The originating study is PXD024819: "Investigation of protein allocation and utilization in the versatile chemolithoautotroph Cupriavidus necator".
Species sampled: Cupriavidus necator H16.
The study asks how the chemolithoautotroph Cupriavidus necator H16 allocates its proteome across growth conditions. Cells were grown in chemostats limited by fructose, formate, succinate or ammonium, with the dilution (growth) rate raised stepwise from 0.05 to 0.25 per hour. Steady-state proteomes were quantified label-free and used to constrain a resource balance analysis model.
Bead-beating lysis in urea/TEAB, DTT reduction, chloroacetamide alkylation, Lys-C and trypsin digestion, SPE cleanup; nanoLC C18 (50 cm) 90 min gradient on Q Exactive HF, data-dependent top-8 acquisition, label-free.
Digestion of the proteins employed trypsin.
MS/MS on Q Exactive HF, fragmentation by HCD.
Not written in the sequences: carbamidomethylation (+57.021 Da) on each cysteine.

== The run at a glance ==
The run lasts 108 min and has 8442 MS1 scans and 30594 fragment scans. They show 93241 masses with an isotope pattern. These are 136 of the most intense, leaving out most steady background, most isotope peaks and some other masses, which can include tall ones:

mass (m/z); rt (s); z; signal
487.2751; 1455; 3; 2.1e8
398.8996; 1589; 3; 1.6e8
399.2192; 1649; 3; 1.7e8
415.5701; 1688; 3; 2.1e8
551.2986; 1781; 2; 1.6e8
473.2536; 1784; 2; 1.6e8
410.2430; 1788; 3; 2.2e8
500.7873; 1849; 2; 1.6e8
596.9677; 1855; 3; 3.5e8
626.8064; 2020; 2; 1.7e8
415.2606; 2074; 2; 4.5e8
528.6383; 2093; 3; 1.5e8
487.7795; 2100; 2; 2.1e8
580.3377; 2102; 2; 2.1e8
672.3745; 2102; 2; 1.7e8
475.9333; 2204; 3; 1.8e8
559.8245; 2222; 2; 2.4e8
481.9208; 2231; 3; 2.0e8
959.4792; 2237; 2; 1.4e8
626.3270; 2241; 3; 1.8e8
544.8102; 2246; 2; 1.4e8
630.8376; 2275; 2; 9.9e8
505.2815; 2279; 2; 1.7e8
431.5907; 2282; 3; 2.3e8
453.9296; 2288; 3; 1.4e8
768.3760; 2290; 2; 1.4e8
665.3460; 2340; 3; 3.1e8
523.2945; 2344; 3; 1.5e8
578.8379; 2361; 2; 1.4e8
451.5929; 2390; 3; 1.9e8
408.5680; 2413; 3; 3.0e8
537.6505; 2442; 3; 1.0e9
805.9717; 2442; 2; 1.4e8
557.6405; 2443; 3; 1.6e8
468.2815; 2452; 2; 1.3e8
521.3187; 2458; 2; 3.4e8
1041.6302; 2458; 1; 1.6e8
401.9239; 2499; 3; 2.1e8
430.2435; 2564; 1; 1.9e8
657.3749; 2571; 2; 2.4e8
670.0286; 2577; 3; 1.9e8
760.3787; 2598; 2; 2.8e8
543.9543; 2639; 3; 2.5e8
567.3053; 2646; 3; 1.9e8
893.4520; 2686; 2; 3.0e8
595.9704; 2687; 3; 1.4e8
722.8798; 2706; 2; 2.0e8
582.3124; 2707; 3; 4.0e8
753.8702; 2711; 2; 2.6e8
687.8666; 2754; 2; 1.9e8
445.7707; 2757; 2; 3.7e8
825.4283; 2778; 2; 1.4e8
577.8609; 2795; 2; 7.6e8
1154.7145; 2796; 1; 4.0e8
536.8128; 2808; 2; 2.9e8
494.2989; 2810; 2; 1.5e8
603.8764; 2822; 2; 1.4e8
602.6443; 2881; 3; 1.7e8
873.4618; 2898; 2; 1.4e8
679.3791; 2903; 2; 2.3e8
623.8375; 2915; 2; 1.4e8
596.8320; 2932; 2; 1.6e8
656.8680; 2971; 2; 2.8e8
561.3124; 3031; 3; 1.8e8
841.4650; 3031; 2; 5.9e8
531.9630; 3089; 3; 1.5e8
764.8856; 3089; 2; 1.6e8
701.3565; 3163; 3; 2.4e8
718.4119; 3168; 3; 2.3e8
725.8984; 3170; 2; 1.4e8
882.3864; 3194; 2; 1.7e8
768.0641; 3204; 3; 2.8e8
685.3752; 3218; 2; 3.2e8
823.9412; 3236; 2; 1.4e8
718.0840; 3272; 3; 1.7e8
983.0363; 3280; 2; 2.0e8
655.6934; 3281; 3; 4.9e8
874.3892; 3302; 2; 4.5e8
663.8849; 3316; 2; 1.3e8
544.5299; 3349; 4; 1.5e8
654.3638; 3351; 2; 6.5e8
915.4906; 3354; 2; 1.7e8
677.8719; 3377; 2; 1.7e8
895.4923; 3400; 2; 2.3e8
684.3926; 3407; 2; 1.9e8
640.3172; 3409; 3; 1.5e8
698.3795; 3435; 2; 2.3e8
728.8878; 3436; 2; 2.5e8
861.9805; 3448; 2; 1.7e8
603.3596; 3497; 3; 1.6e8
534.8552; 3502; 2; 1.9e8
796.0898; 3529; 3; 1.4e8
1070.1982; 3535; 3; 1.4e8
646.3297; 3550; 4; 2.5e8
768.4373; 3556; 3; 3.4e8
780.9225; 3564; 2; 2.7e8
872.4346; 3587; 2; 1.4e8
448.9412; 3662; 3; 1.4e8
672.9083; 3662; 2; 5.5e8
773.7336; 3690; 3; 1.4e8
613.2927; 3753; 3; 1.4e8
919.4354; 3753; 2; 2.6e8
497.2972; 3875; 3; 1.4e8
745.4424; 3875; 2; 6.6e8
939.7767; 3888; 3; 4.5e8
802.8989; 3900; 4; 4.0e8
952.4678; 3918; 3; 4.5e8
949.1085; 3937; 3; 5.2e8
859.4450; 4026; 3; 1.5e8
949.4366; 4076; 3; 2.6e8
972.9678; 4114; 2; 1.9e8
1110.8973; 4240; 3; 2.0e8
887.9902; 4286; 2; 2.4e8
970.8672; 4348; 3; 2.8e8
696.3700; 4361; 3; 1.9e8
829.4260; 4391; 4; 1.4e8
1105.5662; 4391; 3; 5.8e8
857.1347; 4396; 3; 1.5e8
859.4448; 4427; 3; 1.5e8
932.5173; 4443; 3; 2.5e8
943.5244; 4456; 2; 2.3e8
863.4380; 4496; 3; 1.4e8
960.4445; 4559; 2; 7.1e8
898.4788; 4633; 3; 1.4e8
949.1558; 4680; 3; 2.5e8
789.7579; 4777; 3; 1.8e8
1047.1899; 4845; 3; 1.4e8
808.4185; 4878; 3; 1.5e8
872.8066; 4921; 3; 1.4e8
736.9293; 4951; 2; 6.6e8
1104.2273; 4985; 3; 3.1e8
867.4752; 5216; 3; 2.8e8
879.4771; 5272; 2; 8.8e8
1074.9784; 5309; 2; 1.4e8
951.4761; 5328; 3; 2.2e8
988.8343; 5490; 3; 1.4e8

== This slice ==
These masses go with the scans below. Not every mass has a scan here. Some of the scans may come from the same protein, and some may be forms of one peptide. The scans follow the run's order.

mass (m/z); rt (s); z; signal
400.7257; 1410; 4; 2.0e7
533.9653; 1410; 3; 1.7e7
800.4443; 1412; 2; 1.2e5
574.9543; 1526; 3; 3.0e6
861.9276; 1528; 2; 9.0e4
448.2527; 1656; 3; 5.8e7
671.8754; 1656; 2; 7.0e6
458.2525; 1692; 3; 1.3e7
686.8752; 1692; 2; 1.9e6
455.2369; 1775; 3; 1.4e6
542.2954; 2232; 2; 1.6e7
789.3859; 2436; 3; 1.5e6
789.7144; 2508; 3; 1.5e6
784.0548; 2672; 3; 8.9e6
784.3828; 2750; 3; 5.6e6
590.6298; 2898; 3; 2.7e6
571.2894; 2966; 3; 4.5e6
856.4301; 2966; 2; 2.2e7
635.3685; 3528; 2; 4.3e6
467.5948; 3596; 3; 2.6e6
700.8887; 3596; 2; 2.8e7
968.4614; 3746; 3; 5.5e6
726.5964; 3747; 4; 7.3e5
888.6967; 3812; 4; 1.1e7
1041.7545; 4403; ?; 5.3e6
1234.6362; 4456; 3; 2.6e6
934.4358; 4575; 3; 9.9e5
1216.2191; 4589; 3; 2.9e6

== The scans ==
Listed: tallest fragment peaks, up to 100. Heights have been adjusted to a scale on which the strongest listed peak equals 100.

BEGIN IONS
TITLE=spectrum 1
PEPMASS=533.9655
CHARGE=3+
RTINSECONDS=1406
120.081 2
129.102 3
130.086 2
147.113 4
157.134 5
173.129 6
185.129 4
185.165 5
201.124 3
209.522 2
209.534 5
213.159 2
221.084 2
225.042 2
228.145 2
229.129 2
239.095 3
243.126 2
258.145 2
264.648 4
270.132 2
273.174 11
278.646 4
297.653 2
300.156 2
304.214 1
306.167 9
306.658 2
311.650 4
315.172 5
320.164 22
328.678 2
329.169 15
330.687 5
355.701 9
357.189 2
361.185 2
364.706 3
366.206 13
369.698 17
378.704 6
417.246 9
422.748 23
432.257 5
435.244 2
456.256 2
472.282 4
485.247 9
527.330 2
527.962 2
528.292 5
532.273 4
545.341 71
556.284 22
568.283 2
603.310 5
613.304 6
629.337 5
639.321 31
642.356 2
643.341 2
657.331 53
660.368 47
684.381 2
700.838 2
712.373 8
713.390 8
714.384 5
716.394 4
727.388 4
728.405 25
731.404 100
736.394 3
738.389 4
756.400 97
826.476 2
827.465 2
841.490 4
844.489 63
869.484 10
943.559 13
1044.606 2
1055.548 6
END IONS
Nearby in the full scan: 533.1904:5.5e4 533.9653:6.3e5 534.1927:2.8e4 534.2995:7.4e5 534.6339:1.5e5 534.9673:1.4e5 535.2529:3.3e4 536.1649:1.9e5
Explained peaks: 129.102 = y1-H2O; 130.086 = y1-NH3; 147.113 = y1; 157.134 = int. IA-CO; 173.129 = int. TV-CO; 185.129 = int. IA; 185.165 = int. VI-CO; 201.124 = int. TV; 213.159 = int. VI; 228.145 = b2; 243.126 = b4++; 258.145 = y2-H2O; 270.132 = b5-NH3++; 273.174 = y4++; 278.646 = b5++; 300.156 = int. IAD; 320.164 = b6-H2O++; 329.169 = b6++; 330.687 = y5++; 357.189 = b3; 366.206 = y6++; 369.698 = b7-H2O++; 378.704 = b7++; 422.748 = y7++; 432.257 = y3; 435.244 = b8++; 456.256 = int. ADIR; 472.282 = y8++; 485.247 = b4; 527.330 = y4-H2O; 527.962 = prec-H2O+++; 528.292 = prec-NH3+++; 545.341 = y4; 556.284 = b5; 629.337 = a6; 639.321 = b6-H2O; 642.356 = y5-H2O; 643.341 = y5-NH3; 657.331 = b6; 660.368 = y5; 713.390 = y6-H2O; 714.384 = y6-NH3; 727.388 = b13++; 728.405 = a7; 731.404 = y6; 738.389 = b7-H2O; 756.400 = b7; 826.476 = y7-H2O; 827.465 = y7-NH3; 841.490 = a8; 844.489 = y7; 869.484 = b8; 943.559 = y8; 1044.606 = y9; 1055.548 = b10
First choice: AREQATVIADIREK [confident, 99%]
From: H-NS histone family protein (H16_B0227, Q0K4P6)

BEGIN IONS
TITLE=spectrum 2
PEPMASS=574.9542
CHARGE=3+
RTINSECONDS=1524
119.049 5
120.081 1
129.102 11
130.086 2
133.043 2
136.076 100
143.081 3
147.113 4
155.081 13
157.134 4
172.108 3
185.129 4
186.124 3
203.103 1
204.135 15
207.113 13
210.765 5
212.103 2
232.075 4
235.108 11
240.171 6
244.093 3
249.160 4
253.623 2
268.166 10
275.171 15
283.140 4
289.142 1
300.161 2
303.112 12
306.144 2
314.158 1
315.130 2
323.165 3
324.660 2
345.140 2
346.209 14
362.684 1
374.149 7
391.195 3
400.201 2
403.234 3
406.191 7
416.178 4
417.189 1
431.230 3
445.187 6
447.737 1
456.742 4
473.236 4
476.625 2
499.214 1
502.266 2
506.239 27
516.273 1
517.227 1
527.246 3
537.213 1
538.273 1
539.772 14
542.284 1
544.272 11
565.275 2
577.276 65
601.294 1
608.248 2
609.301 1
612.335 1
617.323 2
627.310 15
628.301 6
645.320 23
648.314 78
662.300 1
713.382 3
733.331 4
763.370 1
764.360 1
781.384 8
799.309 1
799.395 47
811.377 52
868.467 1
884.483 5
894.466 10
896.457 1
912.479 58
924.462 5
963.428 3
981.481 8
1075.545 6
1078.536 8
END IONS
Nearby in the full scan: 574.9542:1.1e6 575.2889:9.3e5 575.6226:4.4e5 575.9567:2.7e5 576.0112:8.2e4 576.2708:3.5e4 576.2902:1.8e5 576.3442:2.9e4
Explained peaks: 129.102 = y1-H2O; 130.086 = y1-NH3; 133.043 = C(cam) immonium; 136.076 = Y immonium; 143.081 = int. AA; 147.113 = y1; 155.081 = int. PG; 186.124 = y2-H2O; 204.135 = y2; 207.113 = int. YA-CO; 232.075 = int. AC; 235.108 = int. YA; 244.093 = int. DQ; 253.623 = y5++; 268.166 = int. PGL; 275.171 = y3; 289.142 = y6++; 303.112 = int. AAC; 306.144 = int. YAA; 314.158 = b6-H2O++; 315.130 = int. DQA; 323.165 = b6++; 324.660 = y7++; 345.140 = int. TDQ; 346.209 = y4; 362.684 = b7-H2O++; 374.149 = int. AACA; 391.195 = b8-H2O++; 400.201 = b8++; 406.191 = y8++; 416.178 = int. TDQA; 431.230 = int. PGLY; 447.737 = b9-H2O++; 456.742 = b9++; 473.236 = b4; 502.266 = int. PGLYA; 506.239 = y5; 527.246 = b5-NH3; 538.273 = b10++; 539.772 = y11++; 544.272 = b5; 565.275 = b11-NH3++; 577.276 = y6; 617.323 = a6; 627.310 = b6-H2O; 645.320 = b6; 648.314 = y7; 781.384 = b8-H2O; 799.395 = b8; 811.377 = y8; 884.483 = a9; 894.466 = b9-H2O; 912.479 = b9; 924.462 = y9; 981.481 = y10; 1075.545 = b10; 1078.536 = y11
First choice: KTDQATPGLYAACAAGK [confident, 99%]
From: Type VI secretion system tube protein Hcp (H16_B2432, Q0JYG0)

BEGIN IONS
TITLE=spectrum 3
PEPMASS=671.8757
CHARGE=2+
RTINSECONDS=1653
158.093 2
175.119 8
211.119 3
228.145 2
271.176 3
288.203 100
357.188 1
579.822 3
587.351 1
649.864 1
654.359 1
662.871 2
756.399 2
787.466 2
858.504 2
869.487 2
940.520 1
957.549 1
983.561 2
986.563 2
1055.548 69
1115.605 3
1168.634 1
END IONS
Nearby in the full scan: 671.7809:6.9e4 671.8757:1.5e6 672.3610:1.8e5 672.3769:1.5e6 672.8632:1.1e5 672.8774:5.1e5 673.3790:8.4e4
Relative to scan 1, the neutral mass is about 257.14 Da lighter. Recurring here: that scan's b2, b3, b7, b8 and b10. Moved by the same mass: scan 1's y3 to 175.119 (y1 here), y4 to 288.203 (y2 here), y7 to 587.351 (y5 here), y9 to 787.466 (y7 here).
Explained peaks: 158.093 = y1-NH3; 175.119 = y1; 211.119 = b2-NH3; 228.145 = b2; 271.176 = y2-NH3; 288.203 = y2; 357.188 = b3; 587.351 = y5; 662.871 = prec-H2O++; 756.399 = b7; 787.466 = y7; 858.504 = y8; 869.487 = b8; 940.520 = b9; 986.563 = y9; 1055.548 = b10; 1115.605 = y10; 1168.634 = b11
First choice: AREQATVIADIR [confident, 99%]
From: H-NS histone family protein (H16_B0227, Q0K4P6)

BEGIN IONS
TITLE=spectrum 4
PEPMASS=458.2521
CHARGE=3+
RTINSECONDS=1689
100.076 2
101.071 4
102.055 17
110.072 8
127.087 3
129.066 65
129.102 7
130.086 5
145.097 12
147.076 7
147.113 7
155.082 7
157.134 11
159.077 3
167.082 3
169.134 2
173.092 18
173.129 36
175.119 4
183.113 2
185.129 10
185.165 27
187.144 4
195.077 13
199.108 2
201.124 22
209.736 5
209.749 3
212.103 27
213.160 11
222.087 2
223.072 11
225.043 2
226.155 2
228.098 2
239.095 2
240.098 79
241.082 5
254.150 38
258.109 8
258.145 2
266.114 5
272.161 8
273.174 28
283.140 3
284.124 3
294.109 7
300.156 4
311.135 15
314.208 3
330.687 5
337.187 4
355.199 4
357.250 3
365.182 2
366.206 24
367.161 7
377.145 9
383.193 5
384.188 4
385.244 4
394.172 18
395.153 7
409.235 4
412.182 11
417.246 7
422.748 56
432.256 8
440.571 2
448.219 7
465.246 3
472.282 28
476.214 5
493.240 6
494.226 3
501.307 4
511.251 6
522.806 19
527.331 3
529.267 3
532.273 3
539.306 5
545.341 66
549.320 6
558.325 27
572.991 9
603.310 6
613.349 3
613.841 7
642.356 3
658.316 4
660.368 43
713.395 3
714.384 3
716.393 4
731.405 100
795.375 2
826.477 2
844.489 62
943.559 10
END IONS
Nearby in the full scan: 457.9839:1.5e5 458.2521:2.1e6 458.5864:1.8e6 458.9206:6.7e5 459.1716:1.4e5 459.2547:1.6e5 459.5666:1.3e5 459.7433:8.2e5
Against scan 1, this peptide measures about 227.14 Da lighter. Recurring here: that scan's y5, y5++, y6, y6++, y7, y7++, y8 and y8++. Moved by the same mass: that scan's b4 to 258.109 (b2 here), b7 to 529.267 (b5 here).
Explained peaks: 101.071 = Q immonium; 102.055 = a1; 129.102 = y1-H2O; 130.086 = y1-NH3; 145.097 = int. AT-CO; 147.113 = y1; 155.082 = int. AT-H2O; 157.134 = int. IA-CO; 173.092 = int. AT; 173.129 = int. TV-CO; 183.113 = int. TV-H2O; 185.129 = int. IA; 185.165 = int. VI-CO; 201.124 = int. TV; 213.160 = int. VI; 240.098 = b2-H2O; 241.082 = b2-NH3; 254.150 = int. ATV-H2O; 258.109 = b2; 258.145 = y2-H2O; 272.161 = int. ATV; 273.174 = y4++; 300.156 = int. IAD; 311.135 = b3-H2O; 314.208 = int. TVI; 330.687 = y5++; 366.206 = y6++; 385.244 = int. ATVI; 412.182 = b4-H2O; 422.748 = y7++; 432.256 = y3; 472.282 = y8++; 511.251 = b5-H2O; 522.806 = y9++; 527.331 = y4-H2O; 529.267 = b5; 545.341 = y4; 549.320 = y10-H2O++; 558.325 = y10++; 613.349 = y11-H2O++; 613.841 = y11-NH3++; 660.368 = y5; 714.384 = y6-NH3; 731.405 = y6; 826.477 = y7-H2O; 844.489 = y7; 943.559 = y8
First choice: EQATVIADIREK [confident, 99%]
From: H-NS histone family protein (H16_B0227, Q0K4P6)

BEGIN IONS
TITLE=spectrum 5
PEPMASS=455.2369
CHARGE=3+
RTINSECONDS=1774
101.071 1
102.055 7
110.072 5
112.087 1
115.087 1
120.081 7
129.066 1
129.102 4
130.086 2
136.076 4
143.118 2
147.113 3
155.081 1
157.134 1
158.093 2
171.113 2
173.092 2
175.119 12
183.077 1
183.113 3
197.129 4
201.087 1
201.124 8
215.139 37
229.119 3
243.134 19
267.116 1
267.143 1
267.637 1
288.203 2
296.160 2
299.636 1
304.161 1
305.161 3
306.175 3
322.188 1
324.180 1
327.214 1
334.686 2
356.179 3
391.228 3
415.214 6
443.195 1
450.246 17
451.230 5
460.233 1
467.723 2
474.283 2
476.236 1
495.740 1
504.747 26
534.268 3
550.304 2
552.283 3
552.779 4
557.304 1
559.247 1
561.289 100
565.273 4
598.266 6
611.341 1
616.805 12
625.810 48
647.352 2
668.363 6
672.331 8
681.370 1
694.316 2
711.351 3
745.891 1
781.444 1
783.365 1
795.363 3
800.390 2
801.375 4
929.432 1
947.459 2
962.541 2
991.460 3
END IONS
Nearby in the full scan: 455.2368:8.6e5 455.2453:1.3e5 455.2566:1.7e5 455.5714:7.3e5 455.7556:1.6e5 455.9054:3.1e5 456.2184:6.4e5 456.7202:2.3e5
Explained peaks: 101.071 = int. GA-CO; 102.055 = E immonium; 112.087 = R-NH3 immonium; 120.081 = F immonium; 129.066 = int. GA; 143.118 = int. IG-CO; 158.093 = y1-NH3; 171.113 = int. IG; 175.119 = y1; 215.139 = a2; 243.134 = b2; 305.161 = y2-NH3; 322.188 = y2; 327.214 = int. IGR; 450.246 = y4; 467.723 = y8-NH3++; 476.236 = y8++; 495.740 = y9-H2O++; 504.747 = y9++; 552.283 = y10-H2O++; 552.779 = y10-NH3++; 561.289 = y10++; 565.273 = y5; 616.805 = y11-H2O++; 625.810 = y11++; 694.316 = y6; 795.363 = y7; 991.460 = y9-NH3
First choice: LEIGRTEDGAFR [confident, 99%]
From: Type VI secretion system tube protein Hcp (H16_B2432, Q0JYG0)

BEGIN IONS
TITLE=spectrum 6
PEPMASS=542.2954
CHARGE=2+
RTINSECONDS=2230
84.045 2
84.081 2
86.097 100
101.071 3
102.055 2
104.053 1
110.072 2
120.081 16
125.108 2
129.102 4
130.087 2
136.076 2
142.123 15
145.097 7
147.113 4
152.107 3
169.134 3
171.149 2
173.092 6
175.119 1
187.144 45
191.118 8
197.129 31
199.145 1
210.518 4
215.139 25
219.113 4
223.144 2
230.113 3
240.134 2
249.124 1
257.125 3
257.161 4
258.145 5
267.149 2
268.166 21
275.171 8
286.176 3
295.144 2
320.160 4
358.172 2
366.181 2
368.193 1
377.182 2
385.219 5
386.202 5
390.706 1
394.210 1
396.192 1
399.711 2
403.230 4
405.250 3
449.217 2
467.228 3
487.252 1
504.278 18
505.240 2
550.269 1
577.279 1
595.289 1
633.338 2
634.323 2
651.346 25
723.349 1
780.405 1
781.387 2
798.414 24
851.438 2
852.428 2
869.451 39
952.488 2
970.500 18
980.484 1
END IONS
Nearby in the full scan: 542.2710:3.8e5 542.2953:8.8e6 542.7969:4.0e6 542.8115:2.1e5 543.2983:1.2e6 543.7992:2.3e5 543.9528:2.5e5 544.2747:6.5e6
Explained peaks: 84.045 = Q-NH3 immonium; 84.081 = K-NH3 immonium; 86.097 = L/I immonium; 101.071 = Q immonium; 120.081 = F immonium; 129.102 = y1-H2O; 130.087 = y1-NH3; 145.097 = int. TA-CO; 147.113 = y1; 173.092 = int. TA; 187.144 = a2; 191.118 = int. AF-CO; 197.129 = b2-H2O; 215.139 = b2; 219.113 = int. AF; 230.113 = int. TQ; 249.124 = int. FT; 257.125 = int. QQ; 257.161 = y2-H2O; 258.145 = y2-NH3; 267.149 = int. FF-CO; 268.166 = b3-H2O; 275.171 = y2; 286.176 = b3; 295.144 = int. FF; 320.160 = int. TAF; 358.172 = int. TQQ; 366.181 = int. AFF; 377.182 = int. FTQ; 385.219 = y3-H2O; 386.202 = y3-NH3; 390.706 = y6-H2O++; 396.192 = int. FFT; 399.711 = y6++; 403.230 = y3; 467.228 = int. TAFF; 487.252 = y4-NH3; 504.278 = y4; 505.240 = int. FTQQ; 633.338 = y5-H2O; 634.323 = y5-NH3; 651.346 = y5; 780.405 = y6-H2O; 781.387 = y6-NH3; 798.414 = y6; 851.438 = y7-H2O; 852.428 = y7-NH3; 869.451 = y7; 952.488 = y8-H2O; 970.500 = y8
First choice: ITAFFTQQK [confident, 99%]
From: Type VI secretion system tube protein Hcp (H16_B2432, Q0JYG0)

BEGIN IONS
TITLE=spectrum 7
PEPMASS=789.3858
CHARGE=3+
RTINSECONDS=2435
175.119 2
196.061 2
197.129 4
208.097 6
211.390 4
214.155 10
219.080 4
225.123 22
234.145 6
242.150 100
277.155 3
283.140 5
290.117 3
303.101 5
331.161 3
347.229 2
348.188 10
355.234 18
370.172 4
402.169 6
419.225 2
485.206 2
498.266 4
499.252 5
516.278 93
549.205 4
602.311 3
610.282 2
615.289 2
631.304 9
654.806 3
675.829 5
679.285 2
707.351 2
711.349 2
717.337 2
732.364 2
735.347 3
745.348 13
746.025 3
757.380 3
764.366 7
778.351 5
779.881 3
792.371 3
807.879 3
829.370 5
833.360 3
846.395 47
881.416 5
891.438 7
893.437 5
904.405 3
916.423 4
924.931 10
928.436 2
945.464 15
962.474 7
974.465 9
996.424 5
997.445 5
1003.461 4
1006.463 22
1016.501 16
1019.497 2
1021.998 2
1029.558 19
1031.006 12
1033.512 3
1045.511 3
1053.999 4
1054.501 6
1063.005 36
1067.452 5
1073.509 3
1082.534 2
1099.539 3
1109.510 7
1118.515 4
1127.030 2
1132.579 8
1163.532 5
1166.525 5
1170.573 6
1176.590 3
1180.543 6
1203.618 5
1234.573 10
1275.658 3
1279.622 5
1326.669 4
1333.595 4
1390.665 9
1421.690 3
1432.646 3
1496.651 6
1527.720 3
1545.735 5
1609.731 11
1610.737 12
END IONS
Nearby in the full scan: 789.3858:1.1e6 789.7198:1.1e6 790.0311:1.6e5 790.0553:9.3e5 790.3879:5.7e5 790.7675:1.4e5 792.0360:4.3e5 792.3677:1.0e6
Explained peaks: 214.155 = a2; 219.080 = int. AM[+15.9949]; 225.123 = b2-NH3; 234.145 = y2; 242.150 = b2; 277.155 = int. IY; 283.140 = int. PAN; 290.117 = int. AM[+15.9949]A; 331.161 = y3-NH3; 348.188 = y3; 355.234 = b3; 370.172 = int. PANS; 419.225 = y4; 485.206 = int. YSFS; 498.266 = y5-H2O; 499.252 = y5-NH3; 516.278 = y5; 602.311 = b11++; 631.304 = y6; 675.829 = b12++; 711.349 = b13++; 732.364 = y15-CH4SO++; 745.348 = y7; 764.366 = y15++; 807.879 = y16++; 829.370 = y8-NH3; 846.395 = y8; 881.416 = y17++; 916.423 = y18-NH3++; 924.931 = y18++; 928.436 = y9-NH3; 945.464 = y9; 974.465 = b18++; 1006.463 = y19++; 1016.501 = y10; 1031.006 = y20-CH4SO++; 1033.512 = b9; 1053.999 = y20-H2O++; 1054.501 = y20-NH3++; 1063.005 = y20++; 1099.539 = y11-CH4SO; 1118.515 = y21-NH3++; 1127.030 = y21++; 1132.579 = b10; 1163.532 = y11; 1170.573 = y12-CH4SO; 1203.618 = b11; 1234.573 = y12; 1326.669 = y14-CH4SO; 1390.665 = y14; 1421.690 = b13; 1527.720 = y15
First choice: IQIYSFSHGVAM[+15.9949]AVTNDPANSK [confident, 99%]
From: Type VI secretion system tube protein Hcp (H16_B2432, Q0JYG0)

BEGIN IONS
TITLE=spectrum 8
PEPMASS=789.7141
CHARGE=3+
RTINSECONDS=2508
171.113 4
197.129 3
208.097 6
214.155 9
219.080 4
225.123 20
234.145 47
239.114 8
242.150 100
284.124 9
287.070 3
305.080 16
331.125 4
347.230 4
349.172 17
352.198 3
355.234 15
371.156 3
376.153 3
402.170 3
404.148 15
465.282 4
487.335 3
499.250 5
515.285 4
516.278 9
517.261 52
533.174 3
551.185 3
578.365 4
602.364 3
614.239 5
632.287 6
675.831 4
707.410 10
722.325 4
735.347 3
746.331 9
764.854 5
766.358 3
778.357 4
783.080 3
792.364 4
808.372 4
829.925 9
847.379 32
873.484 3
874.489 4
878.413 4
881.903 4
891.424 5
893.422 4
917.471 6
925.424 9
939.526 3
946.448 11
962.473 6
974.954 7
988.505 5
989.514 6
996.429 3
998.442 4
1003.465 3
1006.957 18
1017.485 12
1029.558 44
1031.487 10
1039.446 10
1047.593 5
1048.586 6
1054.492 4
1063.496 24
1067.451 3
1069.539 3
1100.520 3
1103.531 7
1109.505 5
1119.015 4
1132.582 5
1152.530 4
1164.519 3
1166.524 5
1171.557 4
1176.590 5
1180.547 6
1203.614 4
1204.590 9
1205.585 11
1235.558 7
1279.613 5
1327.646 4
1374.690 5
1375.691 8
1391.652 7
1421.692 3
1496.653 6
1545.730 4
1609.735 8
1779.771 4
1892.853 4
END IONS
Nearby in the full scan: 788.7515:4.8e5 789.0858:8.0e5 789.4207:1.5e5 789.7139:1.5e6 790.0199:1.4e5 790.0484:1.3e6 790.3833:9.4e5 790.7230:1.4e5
Compared with scan 7, this peptide measures about 0.98 Da heavier. Recurring here: that scan's b2, b3, b10, b11, b12++, b13 and y2. Shifted by that mass: that scan's y3 to 349.172, y5 to 517.261, y6 to 632.287, y7 to 746.331, y8 to 847.379.
Explained peaks: 171.113 = int. VA; 214.155 = a2; 219.080 = int. AM[+15.9949]; 225.123 = b2-NH3; 234.145 = y2; 242.150 = b2; 284.124 = int. DPA; 331.125 = int. TND; 349.172 = y3; 355.234 = b3; 371.156 = int. PAN[+0.9840]S; 499.250 = y5-H2O; 517.261 = y5; 632.287 = y6; 675.831 = b12++; 746.331 = y7; 764.854 = y15++; 808.372 = y16++; 847.379 = y8; 881.903 = y17++; 893.422 = y18-CH4SO++; 925.424 = y18++; 946.448 = y9; 974.954 = y19-CH4SO++; 998.442 = y19-NH3++; 1006.957 = y19++; 1017.485 = y10; 1054.492 = y20-H2O++; 1063.496 = y20++; 1100.520 = y11-CH4SO; 1119.015 = y21-NH3++; 1132.582 = b10; 1164.519 = y11; 1171.557 = y12-CH4SO; 1203.614 = b11; 1235.558 = y12; 1327.646 = y14-CH4SO; 1391.652 = y14; 1421.692 = b13
First choice: IQIYSFSHGVAM[+15.9949]AVTNDPAN[+0.9840]SK [confident, 99%]
From: Type VI secretion system tube protein Hcp (H16_B2432, Q0JYG0)

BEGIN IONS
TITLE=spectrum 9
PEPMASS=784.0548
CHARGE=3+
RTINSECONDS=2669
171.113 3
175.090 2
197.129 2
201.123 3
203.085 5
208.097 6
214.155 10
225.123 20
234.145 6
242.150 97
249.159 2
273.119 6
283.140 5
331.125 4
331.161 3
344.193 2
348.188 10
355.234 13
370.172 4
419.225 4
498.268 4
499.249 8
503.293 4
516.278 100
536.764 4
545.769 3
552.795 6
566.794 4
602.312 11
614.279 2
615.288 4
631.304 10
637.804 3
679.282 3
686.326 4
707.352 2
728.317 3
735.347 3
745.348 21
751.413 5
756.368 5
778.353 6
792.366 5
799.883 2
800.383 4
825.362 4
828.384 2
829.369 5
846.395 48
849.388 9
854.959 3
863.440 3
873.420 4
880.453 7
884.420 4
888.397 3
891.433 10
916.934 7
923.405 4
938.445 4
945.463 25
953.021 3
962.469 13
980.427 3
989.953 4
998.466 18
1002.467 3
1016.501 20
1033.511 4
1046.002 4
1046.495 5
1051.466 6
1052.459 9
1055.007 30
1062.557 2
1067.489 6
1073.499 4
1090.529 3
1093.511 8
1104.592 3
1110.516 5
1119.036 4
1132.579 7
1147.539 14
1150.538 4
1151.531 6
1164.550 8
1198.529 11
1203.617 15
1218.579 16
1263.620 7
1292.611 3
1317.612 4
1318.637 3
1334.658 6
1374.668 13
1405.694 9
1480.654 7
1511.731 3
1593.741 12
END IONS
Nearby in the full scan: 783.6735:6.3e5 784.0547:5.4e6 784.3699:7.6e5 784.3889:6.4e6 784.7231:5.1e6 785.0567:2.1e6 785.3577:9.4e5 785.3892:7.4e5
Against scan 7, this peptide measures about 15.99 Da lighter. Recurring here: that scan's y3, y4, y5, y6, y7, y8, y9 and y10. Shifted by that mass: scan 7's b13 to 1405.694, y11 to 1147.539, y12 to 1218.579, y14 to 1374.668, y15 to 1511.731.
Explained peaks: 171.113 = int. VA; 175.090 = int. AM-CO; 201.123 = int. VT; 203.085 = int. AM; 214.155 = a2; 225.123 = b2-NH3; 234.145 = y2; 242.150 = b2; 273.119 = int. ANS; 283.140 = int. PAN; 331.125 = int. TND; 331.161 = y3-NH3; 348.188 = y3; 355.234 = b3; 370.172 = int. PANS; 419.225 = y4; 498.268 = y5-H2O; 499.249 = y5-NH3; 516.278 = y5; 566.794 = b10++; 602.312 = b11++; 614.279 = y6-NH3; 631.304 = y6; 728.317 = y7-NH3; 745.348 = y7; 756.368 = y15++; 799.883 = y16++; 800.383 = y16++ isotope; 828.384 = y8-H2O; 829.369 = y8-NH3; 846.395 = y8; 873.420 = y17++; 916.934 = y18++; 945.463 = y9; 989.953 = y19-NH3++; 998.466 = y19++; 1016.501 = y10; 1033.511 = b9; 1046.002 = y20-H2O++; 1046.495 = y20-NH3++; 1055.007 = y20++; 1093.511 = b21-H2O++; 1104.592 = a10; 1110.516 = y21-NH3++; 1119.036 = y21++; 1132.579 = b10; 1147.539 = y11; 1203.617 = b11; 1218.579 = y12; 1334.658 = b12; 1374.668 = y14; 1405.694 = b13; 1511.731 = y15
First choice: IQIYSFSHGVAMAVTNDPANSK [confident, 99%]
From: Type VI secretion system tube protein Hcp (H16_B2432, Q0JYG0)

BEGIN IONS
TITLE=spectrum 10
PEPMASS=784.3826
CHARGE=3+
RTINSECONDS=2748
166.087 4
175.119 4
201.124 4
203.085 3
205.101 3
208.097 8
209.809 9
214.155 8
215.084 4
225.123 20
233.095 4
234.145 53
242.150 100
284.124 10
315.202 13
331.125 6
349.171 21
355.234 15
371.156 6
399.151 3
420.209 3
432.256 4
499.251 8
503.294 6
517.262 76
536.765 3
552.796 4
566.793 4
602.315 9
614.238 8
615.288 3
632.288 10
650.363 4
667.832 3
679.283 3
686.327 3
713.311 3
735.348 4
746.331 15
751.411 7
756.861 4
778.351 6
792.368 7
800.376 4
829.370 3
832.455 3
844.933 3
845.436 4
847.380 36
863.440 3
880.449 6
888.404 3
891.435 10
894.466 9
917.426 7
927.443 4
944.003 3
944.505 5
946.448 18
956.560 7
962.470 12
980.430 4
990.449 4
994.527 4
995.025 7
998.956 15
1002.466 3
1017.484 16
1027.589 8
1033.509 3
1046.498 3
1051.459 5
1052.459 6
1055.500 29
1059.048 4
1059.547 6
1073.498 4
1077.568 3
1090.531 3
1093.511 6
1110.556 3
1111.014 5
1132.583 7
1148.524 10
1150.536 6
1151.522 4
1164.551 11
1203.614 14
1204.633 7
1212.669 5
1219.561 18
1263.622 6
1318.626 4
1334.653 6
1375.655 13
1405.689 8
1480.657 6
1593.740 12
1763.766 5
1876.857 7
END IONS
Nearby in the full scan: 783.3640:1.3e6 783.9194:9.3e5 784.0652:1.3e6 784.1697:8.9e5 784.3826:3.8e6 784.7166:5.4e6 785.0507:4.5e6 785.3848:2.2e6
Against scan 9, the neutral mass is about 0.98 Da heavier. Recurring here: that scan's b9, b10, b10++, b11, b11++, b12, b13 and y2. Moved by the same mass: scan 9's y3 to 349.171, y4 to 420.209, y5 to 517.262, y6 to 632.288, y7 to 746.331.
Explained peaks: 166.087 = y3-H2O++; 201.124 = int. VT; 203.085 = int. AM; 214.155 = a2; 225.123 = b2-NH3; 234.145 = y2; 242.150 = b2; 284.124 = int. DPA; 331.125 = int. TND; 349.171 = y3; 355.234 = b3; 371.156 = int. PAN[+0.9840]S; 399.151 = int. DPAN[+0.9840]; 420.209 = y4; 499.251 = y5-H2O; 517.262 = y5; 566.793 = b10++; 602.315 = b11++; 632.288 = y6; 667.832 = b12++; 746.331 = y7; 756.861 = y15++; 800.376 = y16++; 829.370 = y8-H2O; 847.380 = y8; 917.426 = y18++; 946.448 = y9; 990.449 = y19-NH3++; 998.956 = y19++; 1017.484 = y10; 1033.509 = b9; 1046.498 = y20-H2O++; 1055.500 = y20++; 1111.014 = y21-NH3++; 1132.583 = b10; 1148.524 = y11; 1203.614 = b11; 1219.561 = y12; 1318.626 = y13; 1334.653 = b12; 1375.655 = y14; 1405.689 = b13
First choice: IQIYSFSHGVAMAVTNDPAN[+0.9840]SK [confident, 99%]
From: Type VI secretion system tube protein Hcp (H16_B2432, Q0JYG0)

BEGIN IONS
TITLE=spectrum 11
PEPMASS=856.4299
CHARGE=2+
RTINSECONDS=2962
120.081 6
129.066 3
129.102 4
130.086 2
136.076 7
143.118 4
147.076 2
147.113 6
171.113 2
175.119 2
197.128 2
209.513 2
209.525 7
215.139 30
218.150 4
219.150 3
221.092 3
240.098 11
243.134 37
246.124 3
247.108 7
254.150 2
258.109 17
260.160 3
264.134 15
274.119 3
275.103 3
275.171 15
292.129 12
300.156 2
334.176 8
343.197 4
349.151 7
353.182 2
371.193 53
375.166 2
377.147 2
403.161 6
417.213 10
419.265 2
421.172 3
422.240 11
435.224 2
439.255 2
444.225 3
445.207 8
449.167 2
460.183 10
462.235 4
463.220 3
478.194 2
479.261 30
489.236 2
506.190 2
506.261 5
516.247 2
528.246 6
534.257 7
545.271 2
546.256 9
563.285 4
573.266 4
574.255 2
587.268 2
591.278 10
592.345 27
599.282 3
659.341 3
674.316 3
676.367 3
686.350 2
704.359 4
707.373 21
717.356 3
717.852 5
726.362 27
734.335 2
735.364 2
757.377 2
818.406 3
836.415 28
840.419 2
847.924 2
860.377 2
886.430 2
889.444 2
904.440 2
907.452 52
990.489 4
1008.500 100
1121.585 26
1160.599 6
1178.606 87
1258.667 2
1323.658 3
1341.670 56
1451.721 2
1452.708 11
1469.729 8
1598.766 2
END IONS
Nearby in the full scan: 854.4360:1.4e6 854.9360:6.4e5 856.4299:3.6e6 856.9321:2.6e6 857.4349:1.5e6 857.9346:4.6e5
Explained peaks: 120.081 = F immonium; 129.066 = int. GA; 129.102 = y1-H2O; 130.086 = y1-NH3; 136.076 = Y immonium; 143.118 = int. GL-CO; 147.113 = y1; 171.113 = int. GL; 215.139 = a2; 218.150 = y2; 221.092 = int. YG; 240.098 = int. EQ-H2O; 243.134 = b2; 258.109 = int. EQ; 264.134 = int. QY-CO; 275.171 = y3; 292.129 = int. QY; 334.176 = int. YGL; 343.197 = a3; 349.151 = int. QYG; 353.182 = b3-H2O; 371.193 = b3; 403.161 = int. EQY-H2O; 421.172 = int. EQY; 422.240 = y4; 435.224 = int. YGLT; 462.235 = y5-NH3; 478.194 = int. EQYG; 479.261 = y5; 506.261 = a4; 516.247 = b4-H2O; 534.257 = b4; 563.285 = a5; 573.266 = b5-H2O; 574.255 = b5-NH3; 591.278 = b5; 592.345 = y6; 676.367 = a6; 686.350 = b6-H2O; 704.359 = b6; 707.373 = y7; 726.362 = y14-H2O++; 735.364 = y14++; 818.406 = y8-H2O; 836.415 = y8; 847.924 = prec-NH3++; 889.444 = y9-H2O; 907.452 = y9; 990.489 = y10-H2O; 1008.500 = y10; 1121.585 = y11; 1160.599 = y12-H2O; 1178.606 = y12; 1323.658 = y13-H2O; 1341.670 = y13; 1451.721 = y14-H2O; 1452.708 = y14-NH3; 1469.729 = y14; 1598.766 = y15
First choice: IEQYGLTAEDLGFGAK [confident, 99%]
From: H-NS histone family protein (H16_B0227, Q0K4P6)

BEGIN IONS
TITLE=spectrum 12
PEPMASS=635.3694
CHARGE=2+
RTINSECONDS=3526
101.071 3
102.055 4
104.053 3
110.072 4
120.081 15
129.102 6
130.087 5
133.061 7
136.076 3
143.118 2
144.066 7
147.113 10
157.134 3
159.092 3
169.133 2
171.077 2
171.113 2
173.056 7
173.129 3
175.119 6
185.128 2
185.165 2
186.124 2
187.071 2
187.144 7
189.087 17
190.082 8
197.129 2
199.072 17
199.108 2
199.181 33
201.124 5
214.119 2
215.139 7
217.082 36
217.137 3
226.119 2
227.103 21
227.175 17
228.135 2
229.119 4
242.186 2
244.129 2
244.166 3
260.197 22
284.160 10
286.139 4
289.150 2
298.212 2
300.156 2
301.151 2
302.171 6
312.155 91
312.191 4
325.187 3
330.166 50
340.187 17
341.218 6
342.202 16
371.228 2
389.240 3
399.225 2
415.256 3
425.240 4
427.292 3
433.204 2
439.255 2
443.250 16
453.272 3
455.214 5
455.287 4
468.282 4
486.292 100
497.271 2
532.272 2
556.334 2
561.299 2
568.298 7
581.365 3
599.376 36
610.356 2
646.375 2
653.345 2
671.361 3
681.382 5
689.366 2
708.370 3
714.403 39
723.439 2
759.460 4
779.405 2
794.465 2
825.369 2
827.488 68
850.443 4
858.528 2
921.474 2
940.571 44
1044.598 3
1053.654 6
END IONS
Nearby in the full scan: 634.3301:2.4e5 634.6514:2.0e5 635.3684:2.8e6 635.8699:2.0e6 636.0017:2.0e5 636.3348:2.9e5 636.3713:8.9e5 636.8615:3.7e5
Explained peaks: 102.055 = E immonium; 129.102 = y1-H2O; 130.087 = y1-NH3; 147.113 = y1; 187.144 = int. TI-CO; 189.087 = a2; 197.129 = int. TI-H2O; 199.072 = b2-H2O; 199.108 = int. PE-CO; 199.181 = int. II-CO; 201.124 = int. LD-CO; 215.139 = int. TI; 217.082 = b2; 227.103 = int. PE; 227.175 = int. II; 229.119 = int. LD; 242.186 = y2-H2O; 260.197 = y2; 302.171 = a3; 312.155 = b3-H2O; 330.166 = b3; 340.187 = int. IPE; 342.202 = int. ILD; 371.228 = y3-H2O; 389.240 = y3; 415.256 = a4; 425.240 = b4-H2O; 439.255 = int. LDIP; 443.250 = b4; 453.272 = int. IPEI; 455.214 = int. DIPE; 455.287 = int. IILD; 468.282 = y4-H2O; 486.292 = y4; 556.334 = b5; 581.365 = y5-H2O; 599.376 = y5; 653.345 = b6-H2O; 671.361 = b6; 714.403 = y6; 827.488 = y7; 940.571 = y8; 1053.654 = y9
First choice: DTIILDIPEIK [confident, 99%]
From: Type VI secretion system tube protein Hcp (H16_B2432, Q0JYG0)

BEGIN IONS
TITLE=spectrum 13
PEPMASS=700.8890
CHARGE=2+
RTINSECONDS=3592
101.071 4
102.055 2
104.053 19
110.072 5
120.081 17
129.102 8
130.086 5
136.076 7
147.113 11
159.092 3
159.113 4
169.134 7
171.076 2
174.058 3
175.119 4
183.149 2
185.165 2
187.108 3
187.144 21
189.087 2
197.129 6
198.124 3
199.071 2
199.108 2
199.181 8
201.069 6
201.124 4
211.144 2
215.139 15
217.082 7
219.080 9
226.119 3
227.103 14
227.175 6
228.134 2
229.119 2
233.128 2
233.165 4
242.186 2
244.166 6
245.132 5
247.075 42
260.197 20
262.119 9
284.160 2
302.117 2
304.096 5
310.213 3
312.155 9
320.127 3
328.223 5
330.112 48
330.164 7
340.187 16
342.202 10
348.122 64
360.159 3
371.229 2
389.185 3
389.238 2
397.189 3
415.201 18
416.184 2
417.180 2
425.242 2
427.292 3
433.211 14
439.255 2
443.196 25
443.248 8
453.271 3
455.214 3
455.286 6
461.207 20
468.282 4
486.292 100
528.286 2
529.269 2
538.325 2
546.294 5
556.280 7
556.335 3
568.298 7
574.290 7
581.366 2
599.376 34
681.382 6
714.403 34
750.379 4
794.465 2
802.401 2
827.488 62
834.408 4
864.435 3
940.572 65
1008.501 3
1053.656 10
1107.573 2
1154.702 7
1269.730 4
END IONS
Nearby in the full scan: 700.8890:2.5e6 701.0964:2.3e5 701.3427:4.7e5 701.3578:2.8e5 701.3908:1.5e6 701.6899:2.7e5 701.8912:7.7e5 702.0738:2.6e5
Compared with scan 12, the neutral mass is about 131.04 Da heavier. Shared peaks include scan 12's y2, y3, y4, y5, y6, y7, y8 and y9. Shifted by that mass: scan 12's b2 to 348.122 (b3 here), b3 to 461.207 (b4 here), b4 to 574.290 (b5 here), b6 to 802.401 (b7 here).
Explained peaks: 102.055 = E immonium; 104.053 = M immonium; 129.102 = y1-H2O; 130.086 = y1-NH3; 147.113 = y1; 183.149 = int. IP-CO; 187.144 = int. TI-CO; 189.087 = int. DT-CO; 197.129 = int. TI-H2O; 199.071 = int. DT-H2O; 199.108 = int. PE-CO; 199.181 = int. II-CO; 201.124 = int. LD-CO; 211.144 = int. IP; 215.139 = int. TI; 217.082 = int. DT; 219.080 = a2; 227.103 = int. PE; 227.175 = int. II; 229.119 = int. LD; 242.186 = y2-H2O; 247.075 = b2; 260.197 = y2; 310.213 = int. TII-H2O; 312.155 = int. DTI-H2O; 320.127 = a3; 328.223 = int. TII; 330.112 = b3-H2O; 330.164 = int. DTI; 340.187 = int. IPE; 342.202 = int. ILD; 348.122 = b3; 371.229 = y3-H2O; 389.238 = y3; 433.211 = a4; 439.255 = int. LDIP; 443.196 = b4-H2O; 443.248 = int. DTII; 453.271 = int. IPEI; 455.214 = int. DIPE; 455.286 = int. IILD; 461.207 = b4; 468.282 = y4-H2O; 486.292 = y4; 546.294 = a5; 556.280 = b5-H2O; 574.290 = b5; 581.366 = y5-H2O; 599.376 = y5; 714.403 = y6; 802.401 = b7; 827.488 = y7; 940.572 = y8; 1053.656 = y9; 1154.702 = y10; 1269.730 = y11
First choice: MDTIILDIPEIK [confident, 99%]
From: Type VI secretion system tube protein Hcp (H16_B2432, Q0JYG0)

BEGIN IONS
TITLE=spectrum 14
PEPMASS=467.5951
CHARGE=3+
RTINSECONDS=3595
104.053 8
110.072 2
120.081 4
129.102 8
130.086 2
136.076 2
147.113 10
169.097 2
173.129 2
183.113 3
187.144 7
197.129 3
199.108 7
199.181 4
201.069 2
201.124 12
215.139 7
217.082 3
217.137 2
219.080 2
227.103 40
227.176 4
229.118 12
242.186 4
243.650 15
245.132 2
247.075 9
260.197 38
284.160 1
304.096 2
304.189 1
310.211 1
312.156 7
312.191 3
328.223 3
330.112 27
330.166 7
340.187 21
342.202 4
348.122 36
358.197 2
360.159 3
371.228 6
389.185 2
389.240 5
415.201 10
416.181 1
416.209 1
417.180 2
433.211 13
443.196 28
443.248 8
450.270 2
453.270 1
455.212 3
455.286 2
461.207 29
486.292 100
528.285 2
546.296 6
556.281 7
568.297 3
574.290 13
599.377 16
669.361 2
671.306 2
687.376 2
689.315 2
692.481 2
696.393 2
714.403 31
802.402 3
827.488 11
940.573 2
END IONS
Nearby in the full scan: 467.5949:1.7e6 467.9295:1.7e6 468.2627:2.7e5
The same neutral mass as scan 13, at another charge and at about the same time. Shared peaks include that scan's y1, y2, y3, y4, y5, y6, y7 and y8.
Explained peaks: 104.053 = M immonium; 129.102 = y1-H2O; 130.086 = y1-NH3; 147.113 = y1; 187.144 = int. TI-CO; 197.129 = int. TI-H2O; 199.108 = int. PE-CO; 199.181 = int. II-CO; 201.124 = int. LD-CO; 215.139 = int. TI; 217.082 = int. DT; 219.080 = a2; 227.103 = int. PE; 227.176 = int. II; 229.118 = int. LD; 242.186 = y2-H2O; 243.650 = y4++; 247.075 = b2; 260.197 = y2; 310.211 = int. TII-H2O; 312.156 = int. DTI-H2O; 328.223 = int. TII; 330.112 = b3-H2O; 330.166 = int. DTI; 340.187 = int. IPE; 342.202 = int. ILD; 348.122 = b3; 371.228 = y3-H2O; 389.240 = y3; 433.211 = a4; 443.196 = b4-H2O; 443.248 = int. DTII; 453.270 = int. IPEI; 455.212 = int. DIPE; 455.286 = int. IILD; 461.207 = b4; 486.292 = y4; 546.296 = a5; 556.281 = b5-H2O; 574.290 = b5; 599.377 = y5; 669.361 = b6-H2O; 687.376 = b6; 696.393 = y6-H2O; 714.403 = y6; 802.402 = b7; 827.488 = y7; 940.573 = y8
First choice: MDTIILDIPEIK [confident, 99%]
From: Type VI secretion system tube protein Hcp (H16_B2432, Q0JYG0)

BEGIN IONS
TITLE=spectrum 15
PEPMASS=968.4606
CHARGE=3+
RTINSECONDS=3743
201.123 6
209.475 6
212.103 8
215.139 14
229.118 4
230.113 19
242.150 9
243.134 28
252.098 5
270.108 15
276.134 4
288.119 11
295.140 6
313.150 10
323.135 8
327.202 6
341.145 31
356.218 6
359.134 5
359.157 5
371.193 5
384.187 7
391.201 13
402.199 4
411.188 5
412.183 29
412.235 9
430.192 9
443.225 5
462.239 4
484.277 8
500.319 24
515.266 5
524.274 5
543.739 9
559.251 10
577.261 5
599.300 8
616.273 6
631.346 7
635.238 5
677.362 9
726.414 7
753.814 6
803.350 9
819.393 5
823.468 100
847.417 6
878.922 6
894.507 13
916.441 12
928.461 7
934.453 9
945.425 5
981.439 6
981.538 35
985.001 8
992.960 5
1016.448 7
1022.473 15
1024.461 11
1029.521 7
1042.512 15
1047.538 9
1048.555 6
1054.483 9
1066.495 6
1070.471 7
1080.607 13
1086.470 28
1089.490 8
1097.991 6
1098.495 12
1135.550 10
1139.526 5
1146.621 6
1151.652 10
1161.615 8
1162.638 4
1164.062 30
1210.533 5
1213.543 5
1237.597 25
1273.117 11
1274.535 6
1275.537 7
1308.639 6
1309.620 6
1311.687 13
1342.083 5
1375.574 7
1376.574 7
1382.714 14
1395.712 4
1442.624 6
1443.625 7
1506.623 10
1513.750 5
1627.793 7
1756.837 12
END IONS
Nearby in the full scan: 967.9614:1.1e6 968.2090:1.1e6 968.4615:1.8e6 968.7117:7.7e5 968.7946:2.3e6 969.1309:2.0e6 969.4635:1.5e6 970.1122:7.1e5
Explained peaks: 201.123 = int. DL-CO; 212.103 = int. GTA-H2O; 229.118 = int. DL; 230.113 = int. GTA; 242.150 = y4-NH3++; 270.108 = b3-H2O; 276.134 = int. AFG; 288.119 = b3; 341.145 = b4-H2O; 359.134 = int. GWD; 359.157 = b4; 391.201 = int. TAAF; 402.199 = a5; 412.183 = b5-H2O; 412.235 = y7++; 430.192 = b5; 500.319 = y4; 559.251 = b6-H2O; 577.261 = b6; 616.273 = b7-H2O; 677.362 = int. PPEPQK; 726.414 = y6; 823.468 = y7; 878.922 = y16++; 894.507 = y8; 928.461 = y17++; 981.538 = y9; 985.001 = y18++; 1042.512 = y19++; 1080.607 = y10; 1135.550 = y20++; 1151.652 = y11; 1164.062 = y21++; 1237.597 = y22++; 1273.117 = y23++; 1308.639 = y24++; 1382.714 = y13; 1513.750 = y14; 1627.793 = y15; 1756.837 = y16
First choice: EGTAAFGWDLVENMACAVSAPPEPQKK [confident, 99%]
From: Type VI secretion system tube protein Hcp (H16_B2432, Q0JYG0)

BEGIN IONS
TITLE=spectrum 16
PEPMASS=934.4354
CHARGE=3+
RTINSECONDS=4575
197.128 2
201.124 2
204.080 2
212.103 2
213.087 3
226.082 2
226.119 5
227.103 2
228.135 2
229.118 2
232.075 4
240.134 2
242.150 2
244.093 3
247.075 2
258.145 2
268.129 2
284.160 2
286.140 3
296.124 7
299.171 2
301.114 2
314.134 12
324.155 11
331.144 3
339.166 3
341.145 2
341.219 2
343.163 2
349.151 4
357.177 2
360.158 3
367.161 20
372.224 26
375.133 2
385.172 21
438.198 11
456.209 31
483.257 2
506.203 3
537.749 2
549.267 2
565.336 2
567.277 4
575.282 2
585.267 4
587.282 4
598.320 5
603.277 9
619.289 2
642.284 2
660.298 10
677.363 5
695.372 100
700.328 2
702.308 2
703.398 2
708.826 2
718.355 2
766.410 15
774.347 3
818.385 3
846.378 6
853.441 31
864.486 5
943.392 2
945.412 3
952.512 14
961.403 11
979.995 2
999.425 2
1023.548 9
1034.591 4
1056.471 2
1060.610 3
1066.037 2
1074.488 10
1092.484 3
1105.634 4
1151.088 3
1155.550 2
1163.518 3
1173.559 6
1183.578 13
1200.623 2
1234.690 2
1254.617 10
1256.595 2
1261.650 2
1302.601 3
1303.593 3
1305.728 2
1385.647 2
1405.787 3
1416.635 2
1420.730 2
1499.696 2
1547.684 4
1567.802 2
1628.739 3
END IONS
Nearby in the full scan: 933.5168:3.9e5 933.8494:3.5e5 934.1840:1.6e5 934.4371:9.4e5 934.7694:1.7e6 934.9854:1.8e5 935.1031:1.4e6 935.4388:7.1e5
Explained peaks: 201.124 = int. DL-CO; 204.080 = int. AC-CO; 213.087 = b2; 226.082 = int. EN-H2O; 226.119 = int. PQ; 227.103 = int. PE; 229.118 = int. DL; 232.075 = int. AC; 244.093 = int. EN; 258.145 = y2-NH3; 286.140 = a3; 296.124 = b3-H2O; 314.134 = b3; 324.155 = int. PPE; 331.144 = int. CAV; 343.163 = int. VEN; 357.177 = a4; 367.161 = b4-H2O; 372.224 = y3; 375.133 = int. ENM; 385.172 = b4; 438.198 = b5-H2O; 456.209 = b5; 483.257 = y4-H2O; 506.203 = int. FGWD; 549.267 = int. PPEPQ; 575.282 = a6; 585.267 = b6-H2O; 598.320 = y5; 603.277 = b6; 642.284 = b7-H2O; 660.298 = b7; 677.363 = y6-H2O; 695.372 = y6; 766.410 = y7; 818.385 = a8; 846.378 = b8; 853.441 = y8; 943.392 = b9-H2O; 952.512 = y9; 961.403 = b9; 1023.548 = y10; 1056.471 = b10-H2O; 1074.488 = b10; 1155.550 = b11-H2O; 1173.559 = b11; 1183.578 = y11; 1254.617 = y12; 1302.601 = b12; 1385.647 = y13; 1416.635 = b13; 1499.696 = y14; 1547.684 = b14; 1628.739 = y15
First choice: [+26.0157]-EGTAAFGWDLVENMACAVSAPPEPQK [fairly confident, 85%]
From: Type VI secretion system tube protein Hcp (H16_B2432, Q0JYG0)

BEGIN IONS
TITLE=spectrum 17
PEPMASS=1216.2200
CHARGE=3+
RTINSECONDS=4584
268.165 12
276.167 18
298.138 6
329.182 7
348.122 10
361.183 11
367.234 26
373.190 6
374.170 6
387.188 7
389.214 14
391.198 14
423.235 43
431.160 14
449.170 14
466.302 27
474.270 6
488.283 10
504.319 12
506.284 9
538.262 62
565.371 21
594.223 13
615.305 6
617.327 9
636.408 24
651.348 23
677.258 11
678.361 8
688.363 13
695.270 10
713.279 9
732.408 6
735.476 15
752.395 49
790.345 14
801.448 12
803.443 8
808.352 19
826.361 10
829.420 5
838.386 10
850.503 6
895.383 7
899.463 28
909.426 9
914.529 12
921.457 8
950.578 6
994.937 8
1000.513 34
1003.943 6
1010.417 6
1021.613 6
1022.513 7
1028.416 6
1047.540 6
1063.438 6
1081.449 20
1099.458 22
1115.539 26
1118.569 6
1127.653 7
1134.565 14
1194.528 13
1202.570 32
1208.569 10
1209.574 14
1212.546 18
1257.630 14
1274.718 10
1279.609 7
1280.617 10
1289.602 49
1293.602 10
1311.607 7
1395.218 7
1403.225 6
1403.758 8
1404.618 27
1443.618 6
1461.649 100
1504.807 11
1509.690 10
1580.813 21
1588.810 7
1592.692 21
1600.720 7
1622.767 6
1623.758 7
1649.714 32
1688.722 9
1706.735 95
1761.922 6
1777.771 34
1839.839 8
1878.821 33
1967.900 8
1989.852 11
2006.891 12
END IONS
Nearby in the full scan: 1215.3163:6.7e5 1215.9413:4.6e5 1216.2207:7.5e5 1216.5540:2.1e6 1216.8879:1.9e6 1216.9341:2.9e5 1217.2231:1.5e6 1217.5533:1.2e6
Explained peaks: 276.167 = y2; 329.182 = int. SIQ; 348.122 = b3; 387.188 = int. LSDA; 423.235 = y3; 431.160 = b4-H2O; 449.170 = b4; 538.262 = y4; 594.223 = b5-H2O; 651.348 = y5; 695.270 = b6-H2O; 713.279 = b6; 752.395 = y6; 808.352 = b7-H2O; 826.361 = b7; 895.383 = b8-H2O; 899.463 = y7; 994.937 = y19-H2O++; 1000.513 = y8; 1003.943 = y19++; 1010.417 = b9-H2O; 1028.416 = b9; 1081.449 = b10-H2O; 1099.458 = b10; 1115.539 = y9; 1194.528 = b11-H2O; 1202.570 = y10; 1212.546 = b11; 1289.602 = y11; 1293.602 = b12-H2O; 1311.607 = b12; 1404.618 = y12; 1461.649 = y13; 1509.690 = b14-H2O; 1592.692 = y14; 1622.767 = b15-H2O; 1623.758 = b15-H2O isotope; 1649.714 = y15; 1688.722 = y16-H2O; 1706.735 = y16; 1777.771 = y17; 1878.821 = y18; 1989.852 = y19-NH3; 2006.891 = y19
First choice: SEMTYTLSDAIVESIQTAGGMGDSSDTFTLDFTR [confident, 99%]
From: Type VI secretion system tube protein Hcp (H16_B2432, Q0JYG0)

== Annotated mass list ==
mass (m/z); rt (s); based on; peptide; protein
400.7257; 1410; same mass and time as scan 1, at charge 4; AREQATVIADIREK; H-NS histone family protein (Q0K4P6)
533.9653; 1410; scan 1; AREQATVIADIREK; H-NS histone family protein (Q0K4P6)
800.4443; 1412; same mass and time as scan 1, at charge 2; AREQATVIADIREK; H-NS histone family protein (Q0K4P6)
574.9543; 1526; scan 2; KTDQATPGLYAACAAGK; Type VI secretion system tube protein Hcp (Q0JYG0)
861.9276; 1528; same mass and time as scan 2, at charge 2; KTDQATPGLYAACAAGK; Type VI secretion system tube protein Hcp (Q0JYG0)
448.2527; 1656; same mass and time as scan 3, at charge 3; AREQATVIADIR; H-NS histone family protein (Q0K4P6)
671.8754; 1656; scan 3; AREQATVIADIR; H-NS histone family protein (Q0K4P6)
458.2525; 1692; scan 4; EQATVIADIREK; H-NS histone family protein (Q0K4P6)
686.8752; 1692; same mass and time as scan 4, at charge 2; EQATVIADIREK; H-NS histone family protein (Q0K4P6)
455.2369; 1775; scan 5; LEIGRTEDGAFR; Type VI secretion system tube protein Hcp (Q0JYG0)
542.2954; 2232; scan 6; ITAFFTQQK; Type VI secretion system tube protein Hcp (Q0JYG0)
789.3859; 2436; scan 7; IQIYSFSHGVAM[+15.9949]AVTNDPANSK; Type VI secretion system tube protein Hcp (Q0JYG0)
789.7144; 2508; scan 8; IQIYSFSHGVAM[+15.9949]AVTNDPAN[+0.9840]SK; Type VI secretion system tube protein Hcp (Q0JYG0)
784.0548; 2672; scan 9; IQIYSFSHGVAMAVTNDPANSK; Type VI secretion system tube protein Hcp (Q0JYG0)
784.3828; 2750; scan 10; IQIYSFSHGVAMAVTNDPAN[+0.9840]SK; Type VI secretion system tube protein Hcp (Q0JYG0)
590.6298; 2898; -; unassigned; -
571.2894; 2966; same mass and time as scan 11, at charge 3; IEQYGLTAEDLGFGAK; H-NS histone family protein (Q0K4P6)
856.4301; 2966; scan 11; IEQYGLTAEDLGFGAK; H-NS histone family protein (Q0K4P6)
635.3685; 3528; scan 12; DTIILDIPEIK; Type VI secretion system tube protein Hcp (Q0JYG0)
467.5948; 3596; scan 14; MDTIILDIPEIK; Type VI secretion system tube protein Hcp (Q0JYG0)
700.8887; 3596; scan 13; MDTIILDIPEIK; Type VI secretion system tube protein Hcp (Q0JYG0)
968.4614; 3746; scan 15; EGTAAFGWDLVENMACAVSAPPEPQKK; Type VI secretion system tube protein Hcp (Q0JYG0)
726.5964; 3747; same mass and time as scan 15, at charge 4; EGTAAFGWDLVENMACAVSAPPEPQKK; Type VI secretion system tube protein Hcp (Q0JYG0)
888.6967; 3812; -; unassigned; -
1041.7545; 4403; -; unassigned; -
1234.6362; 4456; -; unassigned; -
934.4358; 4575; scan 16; [+26.0157]-EGTAAFGWDLVENMACAVSAPPEPQK; Type VI secretion system tube protein Hcp (Q0JYG0)
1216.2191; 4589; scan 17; SEMTYTLSDAIVESIQTAGGMGDSSDTFTLDFTR; Type VI secretion system tube protein Hcp (Q0JYG0)

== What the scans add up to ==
- Scans 1, 3, 4 and 11: 4 peptides of H-NS histone family protein (H16_B0227, Q0K4P6). These scans cover residues 23-52 of its 102 residues.
- Scans 2, 5, 6, 7, 8, 9, 10, 12, 13, 14, 15, 16 and 17: 9 peptides of Type VI secretion system tube protein Hcp (H16_B2432, Q0JYG0). These scans cover residues 1-12, 26-47, 63-79, 86-140 and 146-172 of its 174 residues.